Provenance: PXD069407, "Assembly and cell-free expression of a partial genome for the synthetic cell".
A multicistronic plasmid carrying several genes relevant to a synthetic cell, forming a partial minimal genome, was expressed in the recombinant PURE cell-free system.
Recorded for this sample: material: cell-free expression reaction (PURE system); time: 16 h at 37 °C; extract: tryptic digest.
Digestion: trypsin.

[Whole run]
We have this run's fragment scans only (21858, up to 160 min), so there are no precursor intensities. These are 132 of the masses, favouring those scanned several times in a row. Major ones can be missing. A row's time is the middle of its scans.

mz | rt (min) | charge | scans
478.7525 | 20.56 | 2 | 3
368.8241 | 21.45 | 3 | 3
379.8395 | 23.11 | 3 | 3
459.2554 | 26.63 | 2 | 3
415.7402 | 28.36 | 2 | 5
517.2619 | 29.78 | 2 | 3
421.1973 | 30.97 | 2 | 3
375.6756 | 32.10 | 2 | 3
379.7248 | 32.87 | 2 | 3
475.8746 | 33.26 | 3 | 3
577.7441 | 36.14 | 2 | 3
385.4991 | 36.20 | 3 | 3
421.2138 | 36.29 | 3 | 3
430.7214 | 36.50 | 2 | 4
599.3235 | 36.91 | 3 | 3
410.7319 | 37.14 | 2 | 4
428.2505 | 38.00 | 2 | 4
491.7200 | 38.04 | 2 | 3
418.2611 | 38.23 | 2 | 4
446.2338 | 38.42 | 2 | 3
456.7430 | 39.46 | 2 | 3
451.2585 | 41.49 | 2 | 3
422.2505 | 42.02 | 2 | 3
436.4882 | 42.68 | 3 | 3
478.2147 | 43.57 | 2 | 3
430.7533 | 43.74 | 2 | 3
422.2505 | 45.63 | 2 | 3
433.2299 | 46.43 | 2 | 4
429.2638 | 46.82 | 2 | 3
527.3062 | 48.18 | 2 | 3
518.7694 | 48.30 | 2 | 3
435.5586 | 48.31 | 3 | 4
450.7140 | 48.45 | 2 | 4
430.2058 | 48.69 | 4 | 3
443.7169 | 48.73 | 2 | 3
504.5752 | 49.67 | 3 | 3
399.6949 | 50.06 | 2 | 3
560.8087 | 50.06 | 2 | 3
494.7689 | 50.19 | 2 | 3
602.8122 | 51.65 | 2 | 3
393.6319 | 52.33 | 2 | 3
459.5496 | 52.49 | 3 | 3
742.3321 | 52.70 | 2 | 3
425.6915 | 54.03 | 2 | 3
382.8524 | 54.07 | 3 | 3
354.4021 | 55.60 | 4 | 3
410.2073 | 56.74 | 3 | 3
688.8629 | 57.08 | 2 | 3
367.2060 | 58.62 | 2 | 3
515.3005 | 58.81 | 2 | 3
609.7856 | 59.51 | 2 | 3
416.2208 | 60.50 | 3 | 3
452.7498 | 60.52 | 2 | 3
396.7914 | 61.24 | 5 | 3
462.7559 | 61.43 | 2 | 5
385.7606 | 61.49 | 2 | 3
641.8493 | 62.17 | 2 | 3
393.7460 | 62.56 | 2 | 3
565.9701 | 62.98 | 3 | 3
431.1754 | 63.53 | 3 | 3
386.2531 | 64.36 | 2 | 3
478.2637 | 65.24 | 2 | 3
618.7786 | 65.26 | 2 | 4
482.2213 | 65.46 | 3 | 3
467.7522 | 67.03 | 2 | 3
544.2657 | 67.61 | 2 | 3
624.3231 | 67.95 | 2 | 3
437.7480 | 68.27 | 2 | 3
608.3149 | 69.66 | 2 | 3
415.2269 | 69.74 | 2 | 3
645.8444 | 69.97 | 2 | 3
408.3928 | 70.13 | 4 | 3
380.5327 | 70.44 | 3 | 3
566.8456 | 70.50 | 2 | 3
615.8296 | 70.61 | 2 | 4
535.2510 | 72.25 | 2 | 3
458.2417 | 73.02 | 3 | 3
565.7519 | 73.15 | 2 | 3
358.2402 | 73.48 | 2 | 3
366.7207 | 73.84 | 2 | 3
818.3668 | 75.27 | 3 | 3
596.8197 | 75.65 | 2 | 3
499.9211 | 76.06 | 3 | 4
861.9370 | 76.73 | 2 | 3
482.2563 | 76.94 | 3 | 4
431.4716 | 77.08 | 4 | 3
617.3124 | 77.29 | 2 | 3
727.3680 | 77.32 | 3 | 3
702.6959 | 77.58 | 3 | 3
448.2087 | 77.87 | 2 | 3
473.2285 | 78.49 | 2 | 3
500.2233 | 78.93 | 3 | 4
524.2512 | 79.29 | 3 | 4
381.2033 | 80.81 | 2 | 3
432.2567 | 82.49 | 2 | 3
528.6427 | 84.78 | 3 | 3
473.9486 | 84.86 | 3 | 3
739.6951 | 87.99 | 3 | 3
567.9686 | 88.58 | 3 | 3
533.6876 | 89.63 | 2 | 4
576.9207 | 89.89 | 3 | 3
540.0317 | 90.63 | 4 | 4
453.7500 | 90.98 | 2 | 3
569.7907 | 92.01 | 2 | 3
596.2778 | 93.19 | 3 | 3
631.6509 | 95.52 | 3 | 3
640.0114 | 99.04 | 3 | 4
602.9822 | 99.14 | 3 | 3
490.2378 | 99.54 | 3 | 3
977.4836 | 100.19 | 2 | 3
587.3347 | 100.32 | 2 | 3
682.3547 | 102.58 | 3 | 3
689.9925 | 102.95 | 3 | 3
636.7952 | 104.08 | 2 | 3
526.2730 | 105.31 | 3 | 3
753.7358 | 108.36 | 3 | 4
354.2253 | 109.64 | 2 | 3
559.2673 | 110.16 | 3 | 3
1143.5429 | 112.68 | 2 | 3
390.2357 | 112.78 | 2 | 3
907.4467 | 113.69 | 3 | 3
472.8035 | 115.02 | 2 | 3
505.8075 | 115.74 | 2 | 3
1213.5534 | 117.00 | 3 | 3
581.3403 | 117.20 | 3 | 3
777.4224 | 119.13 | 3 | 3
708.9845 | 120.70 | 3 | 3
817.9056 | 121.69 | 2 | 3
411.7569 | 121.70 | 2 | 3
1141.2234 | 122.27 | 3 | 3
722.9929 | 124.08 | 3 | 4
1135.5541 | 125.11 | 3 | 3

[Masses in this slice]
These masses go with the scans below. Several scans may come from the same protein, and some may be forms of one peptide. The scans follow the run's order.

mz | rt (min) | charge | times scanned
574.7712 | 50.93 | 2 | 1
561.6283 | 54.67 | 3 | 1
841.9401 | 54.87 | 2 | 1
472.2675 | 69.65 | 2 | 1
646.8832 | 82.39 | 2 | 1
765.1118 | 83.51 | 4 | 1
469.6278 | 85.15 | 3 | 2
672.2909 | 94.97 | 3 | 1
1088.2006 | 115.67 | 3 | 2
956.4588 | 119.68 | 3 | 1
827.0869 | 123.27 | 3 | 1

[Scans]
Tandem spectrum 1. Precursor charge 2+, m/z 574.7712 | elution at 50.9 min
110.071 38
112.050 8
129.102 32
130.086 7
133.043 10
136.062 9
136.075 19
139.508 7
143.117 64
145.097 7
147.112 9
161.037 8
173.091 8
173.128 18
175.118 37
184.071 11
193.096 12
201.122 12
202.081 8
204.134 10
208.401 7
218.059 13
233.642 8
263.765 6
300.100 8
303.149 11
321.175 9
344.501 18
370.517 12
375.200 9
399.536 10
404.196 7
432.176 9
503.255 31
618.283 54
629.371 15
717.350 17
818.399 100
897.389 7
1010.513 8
Suggested sequence: GCGITVDQAER - 0.99
From: Glycine--tRNA ligase beta subunit (glyS, P00961, Escherichia coli)
Matched peaks:
| m/z | ion |
|---|---|
| 133.043 | a(2)+ |
| 161.037 | b(2)+ |
| 173.128 | int. TV-CO |
| 175.118 | y(1)+ |
| 201.122 | int. TV |
| 218.059 | b(3)+ |
| 375.200 | y(3)+ |
| 503.255 | y(4)+ |
| 618.283 | y(5)+ |
| 717.350 | y(6)+ |
| 818.399 | y(7)+ |

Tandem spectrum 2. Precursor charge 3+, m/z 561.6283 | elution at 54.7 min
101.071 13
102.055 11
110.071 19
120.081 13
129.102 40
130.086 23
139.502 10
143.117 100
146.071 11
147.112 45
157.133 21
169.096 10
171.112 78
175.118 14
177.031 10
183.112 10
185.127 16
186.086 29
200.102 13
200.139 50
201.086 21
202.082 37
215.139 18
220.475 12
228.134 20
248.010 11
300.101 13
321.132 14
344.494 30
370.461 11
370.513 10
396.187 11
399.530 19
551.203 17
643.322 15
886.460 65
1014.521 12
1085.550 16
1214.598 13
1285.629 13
Suggested sequence: VANLAEAQPDREIEK - 0.99
From: Glycine--tRNA ligase beta subunit (glyS, P00961, Escherichia coli)
Matched peaks:
| m/z | ion |
|---|---|
| 101.071 | Q immonium |
| 102.055 | E immonium |
| 129.102 | y(1)-H2O+ |
| 130.086 | y(1)-NH3+ |
| 143.117 | a(2)+ |
| 147.112 | y(1)+ |
| 157.133 | int. LA-CO |
| 171.112 | b(2)+ |
| 185.127 | int. LA |
| 186.086 | int. AN |
| 200.102 | int. AQ |
| 200.139 | int. NL-CO |
| 201.086 | int. AE |
| 228.134 | int. NL |
| 643.322 | y(11)++ |
| 886.460 | y(7)+ |
| 1014.521 | y(8)+ |
| 1085.550 | y(9)+ |
| 1214.598 | y(10)+ |
| 1285.629 | y(11)+ |

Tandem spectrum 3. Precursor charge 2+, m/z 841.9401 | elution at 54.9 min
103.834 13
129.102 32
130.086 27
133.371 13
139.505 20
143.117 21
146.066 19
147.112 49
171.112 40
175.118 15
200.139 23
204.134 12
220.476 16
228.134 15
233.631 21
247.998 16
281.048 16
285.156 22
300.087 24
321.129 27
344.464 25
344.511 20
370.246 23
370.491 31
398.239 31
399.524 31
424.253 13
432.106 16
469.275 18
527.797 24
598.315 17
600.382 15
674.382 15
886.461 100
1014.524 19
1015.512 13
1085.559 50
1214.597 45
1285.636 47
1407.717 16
The same neutral mass as scan 2, at another charge and at about the same time. Shared peaks include scan 2's b(2)+, y(1)+, y(7)+, y(8)+, y(9)+, y(10)+ and y(11)+.
Suggested sequence: VANLAEAQPDREIEK - 0.99
From: Glycine--tRNA ligase beta subunit (glyS, P00961, Escherichia coli)
Matched peaks:
| m/z | ion |
|---|---|
| 129.102 | y(1)-H2O+ |
| 130.086 | y(1)-NH3+ |
| 143.117 | a(2)+ |
| 147.112 | y(1)+ |
| 171.112 | b(2)+ |
| 200.139 | int. NL-CO |
| 228.134 | int. NL |
| 285.156 | b(3)+ |
| 370.246 | a(4)+ |
| 398.239 | b(4)+ |
| 469.275 | b(5)+ |
| 598.315 | b(6)+ |
| 674.382 | y(5)+ |
| 886.461 | y(7)+ |
| 1014.524 | y(8)+ |
| 1085.559 | y(9)+ |
| 1214.597 | y(10)+ |
| 1285.636 | y(11)+ |
| 1407.717 | b(13)+ |

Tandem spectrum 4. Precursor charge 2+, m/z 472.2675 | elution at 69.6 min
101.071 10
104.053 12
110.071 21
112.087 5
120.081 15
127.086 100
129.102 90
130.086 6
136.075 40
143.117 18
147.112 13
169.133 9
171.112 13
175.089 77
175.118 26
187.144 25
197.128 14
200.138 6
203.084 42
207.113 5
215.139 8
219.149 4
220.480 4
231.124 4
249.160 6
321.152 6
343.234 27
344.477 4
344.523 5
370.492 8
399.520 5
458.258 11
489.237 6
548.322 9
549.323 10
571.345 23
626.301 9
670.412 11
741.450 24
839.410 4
Suggested sequence: AMAVIDPVK - 0.99
From: Glutamine--tRNA ligase (glnS, P00962, Escherichia coli)
Matched peaks:
| m/z | ion |
|---|---|
| 104.053 | M immonium |
| 129.102 | y(1)-H2O+ |
| 130.086 | y(1)-NH3+ |
| 147.112 | y(1)+ |
| 175.089 | a(2)+ |
| 203.084 | b(2)+ |
| 343.234 | y(3)+ |
| 458.258 | y(4)+ |
| 571.345 | y(5)+ |
| 670.412 | y(6)+ |
| 741.450 | y(7)+ |

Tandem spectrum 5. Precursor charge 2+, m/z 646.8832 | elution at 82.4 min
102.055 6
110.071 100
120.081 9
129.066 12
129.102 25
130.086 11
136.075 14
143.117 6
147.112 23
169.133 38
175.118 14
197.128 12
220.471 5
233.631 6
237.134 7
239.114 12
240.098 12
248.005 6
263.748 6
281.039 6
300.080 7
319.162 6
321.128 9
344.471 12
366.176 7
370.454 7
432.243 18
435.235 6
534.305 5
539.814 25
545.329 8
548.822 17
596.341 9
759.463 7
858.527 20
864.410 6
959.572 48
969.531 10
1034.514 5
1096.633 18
Suggested sequence: PVHTVTLLLGDK - 0.99
From: Glycine--tRNA ligase beta subunit (glyS, P00961, Escherichia coli)
Matched peaks:
| m/z | ion |
|---|---|
| 110.071 | H immonium |
| 129.102 | y(1)-H2O+ |
| 130.086 | y(1)-NH3+ |
| 147.112 | y(1)+ |
| 169.133 | a(2)+ |
| 197.128 | b(2)+ |
| 237.134 | int. VH |
| 239.114 | int. HT |
| 319.162 | y(3)+ |
| 432.243 | y(4)+ |
| 435.235 | b(4)+ |
| 534.305 | b(5)+ |
| 539.814 | y(10)-H2O++ |
| 545.329 | y(5)+ |
| 548.822 | y(10)++ |
| 759.463 | y(7)+ |
| 858.527 | y(8)+ |
| 959.572 | y(9)+ |
| 1096.633 | y(10)+ |

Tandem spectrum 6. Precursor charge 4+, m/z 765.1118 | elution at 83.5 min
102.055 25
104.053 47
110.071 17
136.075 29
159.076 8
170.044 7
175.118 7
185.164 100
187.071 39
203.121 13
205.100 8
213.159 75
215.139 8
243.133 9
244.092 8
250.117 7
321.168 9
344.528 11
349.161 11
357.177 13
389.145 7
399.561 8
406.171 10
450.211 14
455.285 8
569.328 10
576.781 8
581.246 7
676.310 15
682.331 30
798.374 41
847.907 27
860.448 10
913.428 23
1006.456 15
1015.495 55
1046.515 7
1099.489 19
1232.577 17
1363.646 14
Suggested sequence: LVIENYQGEGEMVTMPNHPNKPEMGSR - 0.99
From: Glutamine--tRNA ligase (glnS, P00962, Escherichia coli)
Matched peaks:
| m/z | ion |
|---|---|
| 102.055 | E immonium |
| 104.053 | M immonium |
| 110.071 | H immonium |
| 136.075 | Y immonium |
| 159.076 | int. GE-CO |
| 175.118 | y(1)+ |
| 185.164 | a(2)+ |
| 187.071 | int. GE |
| 213.159 | b(2)+ |
| 215.139 | int. IE-CO |
| 243.133 | int. IE |
| 244.092 | int. EN |
| 349.161 | int. PNH |
| 357.177 | int. IEN |
| 406.171 | int. NYQ |
| 450.211 | y(4)+ |
| 455.285 | b(4)+ |
| 569.328 | b(5)+ |
| 576.781 | y(10)++ |
| 676.310 | y(6)+ |
| 682.331 | y(12)++ |
| 798.374 | y(14)++ |
| 847.907 | y(15)++ |
| 860.448 | b(7)+ |
| 913.428 | y(16)++ |
| 1006.456 | y(18)++ |
| 1015.495 | y(9)+ |
| 1046.515 | b(9)+ |
| 1099.489 | y(20)++ |
| 1232.577 | b(11)+ |

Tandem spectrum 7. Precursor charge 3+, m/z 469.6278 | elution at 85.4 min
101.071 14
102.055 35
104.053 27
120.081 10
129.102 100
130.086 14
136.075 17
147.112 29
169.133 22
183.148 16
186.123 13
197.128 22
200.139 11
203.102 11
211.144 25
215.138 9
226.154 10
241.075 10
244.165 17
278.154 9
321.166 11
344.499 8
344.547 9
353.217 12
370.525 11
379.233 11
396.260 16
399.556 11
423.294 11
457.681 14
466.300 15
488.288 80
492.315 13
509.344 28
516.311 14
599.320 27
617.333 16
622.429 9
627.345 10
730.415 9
Suggested sequence: no reliable match

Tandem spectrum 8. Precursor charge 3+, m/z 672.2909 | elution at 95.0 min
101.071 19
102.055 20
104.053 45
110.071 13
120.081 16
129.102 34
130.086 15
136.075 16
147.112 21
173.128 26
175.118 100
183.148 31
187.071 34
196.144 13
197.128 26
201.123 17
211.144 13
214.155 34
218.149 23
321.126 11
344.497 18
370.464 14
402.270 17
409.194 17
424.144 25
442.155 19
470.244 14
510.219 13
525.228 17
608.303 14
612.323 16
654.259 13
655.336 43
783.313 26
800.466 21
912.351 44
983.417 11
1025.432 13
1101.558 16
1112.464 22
Suggested sequence: QDNTIEMASLESC[+305.0682]IR - 0.40
From: Glutamine--tRNA ligase (glnS, P00962, Escherichia coli), if the peptide is right
Matched peaks:
| m/z | ion |
|---|---|
| 101.071 | a(1)+ |
| 102.055 | E immonium |
| 104.053 | M immonium |
| 175.118 | y(1)+ |
| 442.155 | b(4)-NH3+ |
| 783.313 | y(4)+ |
| 912.351 | y(5)+ |
| 1025.432 | y(6)+ |
| 1112.464 | y(7)+ |

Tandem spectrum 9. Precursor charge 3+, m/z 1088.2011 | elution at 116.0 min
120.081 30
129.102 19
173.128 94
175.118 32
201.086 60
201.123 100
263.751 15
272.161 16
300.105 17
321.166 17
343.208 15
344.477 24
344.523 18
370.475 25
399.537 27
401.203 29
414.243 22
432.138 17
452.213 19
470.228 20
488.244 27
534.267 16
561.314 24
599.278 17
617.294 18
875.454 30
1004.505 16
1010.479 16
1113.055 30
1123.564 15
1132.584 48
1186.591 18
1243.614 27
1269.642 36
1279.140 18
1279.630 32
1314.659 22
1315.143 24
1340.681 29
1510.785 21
Suggested sequence: SLAESFAANFTAELDNAGLAHGTVQWFAAPR - 0.99
From: Glycine--tRNA ligase beta subunit (glyS, P00961, Escherichia coli)
Matched peaks:
| m/z | ion |
|---|---|
| 120.081 | F immonium |
| 173.128 | a(2)+ |
| 175.118 | y(1)+ |
| 201.086 | int. AE |
| 201.123 | b(2)+ |
| 272.161 | b(3)+ |
| 343.208 | y(3)+ |
| 401.203 | b(4)+ |
| 414.243 | y(4)+ |
| 470.228 | b(5)-H2O+ |
| 488.244 | b(5)+ |
| 561.314 | y(5)+ |
| 617.294 | b(6)-H2O+ |
| 875.454 | y(7)+ |
| 1113.055 | y(21)++ |
| 1132.584 | y(10)+ |
| 1186.591 | y(22)++ |
| 1243.614 | y(23)++ |
| 1269.642 | y(11)+ |
| 1279.140 | y(24)++ |
| 1314.659 | y(25)++ |
| 1340.681 | y(12)+ |
| 1510.785 | y(14)+ |

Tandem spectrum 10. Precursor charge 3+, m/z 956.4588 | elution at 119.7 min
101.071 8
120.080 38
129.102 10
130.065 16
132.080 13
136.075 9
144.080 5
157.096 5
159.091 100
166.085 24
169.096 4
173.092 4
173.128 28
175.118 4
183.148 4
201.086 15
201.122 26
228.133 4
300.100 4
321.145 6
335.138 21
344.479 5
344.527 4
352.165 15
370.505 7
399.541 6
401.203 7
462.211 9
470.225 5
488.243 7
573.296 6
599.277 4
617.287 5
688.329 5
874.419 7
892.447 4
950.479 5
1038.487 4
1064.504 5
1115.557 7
Relative to scan 9, the neutral mass is about 395.23 Da lighter. Recurring here: that scan's b(2)+, b(4)+ and b(5)+. Shifted by that mass: that scan's y(5)+ to 166.085 (y(1)+ here), y(11)+ to 874.419 (y(7)+ here), y(14)+ to 1115.557 (y(10)+ here).
Suggested sequence: SLAESFAANFTAELDNAGLAHGTVQWF - 0.90
From: Glycine--tRNA ligase beta subunit (glyS, P00961, Escherichia coli)
Matched peaks:
| m/z | ion |
|---|---|
| 101.071 | Q immonium |
| 120.080 | F immonium |
| 159.091 | W immonium |
| 166.085 | y(1)+ |
| 173.092 | int. TA |
| 173.128 | a(2)+ |
| 201.086 | int. AE |
| 201.122 | b(2)+ |
| 228.133 | int. VQ |
| 352.165 | y(2)+ |
| 401.203 | b(4)+ |
| 462.211 | y(3)-H2O+ |
| 470.225 | b(5)-H2O+ |
| 488.243 | b(5)+ |
| 617.287 | b(6)-H2O+ |
| 688.329 | b(7)-H2O+ |
| 874.419 | y(7)+ |
| 1038.487 | b(10)+ |
| 1115.557 | y(10)+ |

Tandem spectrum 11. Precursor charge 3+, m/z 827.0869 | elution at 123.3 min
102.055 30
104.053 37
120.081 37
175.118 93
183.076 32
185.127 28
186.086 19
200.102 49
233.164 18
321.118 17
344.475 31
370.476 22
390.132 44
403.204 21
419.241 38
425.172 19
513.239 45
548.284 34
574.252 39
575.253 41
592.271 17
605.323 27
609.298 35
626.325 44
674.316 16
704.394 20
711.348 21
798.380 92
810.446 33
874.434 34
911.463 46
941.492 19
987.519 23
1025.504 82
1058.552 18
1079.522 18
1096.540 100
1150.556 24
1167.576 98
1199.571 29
Suggested sequence: AQQNAIALMEEIAANLSYEMIR - 0.75
Matched peaks:
| m/z | ion |
|---|---|
| 102.055 | E immonium |
| 104.053 | M immonium |
| 175.118 | y(1)+ |
| 183.076 | b(2)-NH3+ |
| 185.127 | int. AI |
| 186.086 | int. NA |
| 200.102 | b(2)+ |
| 390.132 | int. MEE |
| 419.241 | y(3)+ |
| 425.172 | b(4)-NH3+ |
| 513.239 | b(5)+ |
| 548.284 | y(4)+ |
| 609.298 | b(6)-NH3+ |
| 626.325 | b(6)+ |
| 711.348 | y(5)+ |
| 798.380 | y(6)+ |
| 810.446 | b(8)+ |
| 911.463 | y(7)+ |
| 941.492 | b(9)+ |
| 1025.504 | y(8)+ |
| 1079.522 | y(9)-NH3+ |
| 1096.540 | y(9)+ |
| 1150.556 | y(10)-NH3+ |
| 1167.576 | y(10)+ |
| 1199.571 | b(11)+ |

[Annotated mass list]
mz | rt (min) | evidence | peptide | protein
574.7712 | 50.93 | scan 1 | GCGITVDQAER | glyS
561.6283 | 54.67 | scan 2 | VANLAEAQPDREIEK | glyS
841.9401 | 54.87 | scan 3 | VANLAEAQPDREIEK | glyS
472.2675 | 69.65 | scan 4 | AMAVIDPVK | glnS
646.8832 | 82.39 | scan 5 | PVHTVTLLLGDK | glyS
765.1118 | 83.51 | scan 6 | LVIENYQGEGEMVTMPNHPNKPEMGSR | glnS
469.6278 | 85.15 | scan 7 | unknown | -
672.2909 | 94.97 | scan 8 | QDNTIEMASLESC[+305.0682]IR (only a guess) | glnS, if the peptide is right
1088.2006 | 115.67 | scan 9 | SLAESFAANFTAELDNAGLAHGTVQWFAAPR | glyS
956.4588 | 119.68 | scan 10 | SLAESFAANFTAELDNAGLAHGTVQWF | glyS
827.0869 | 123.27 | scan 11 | AQQNAIALMEEIAANLSYEMIR (uncertain) | -

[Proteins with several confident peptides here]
- Scans 1, 2, 3, 5, 9 and 10: 5 peptides of Glycine--tRNA ligase beta subunit (glyS, P00961, Escherichia coli). These scans cover residues 22-52, 58-72, 97-107 and 160-171 of its 689 residues.
- Scans 4 and 6: 2 peptides of Glutamine--tRNA ligase (glnS, P00962, Escherichia coli). These scans cover residues 343-378 of its 554 residues. Scan 8 may belong here too.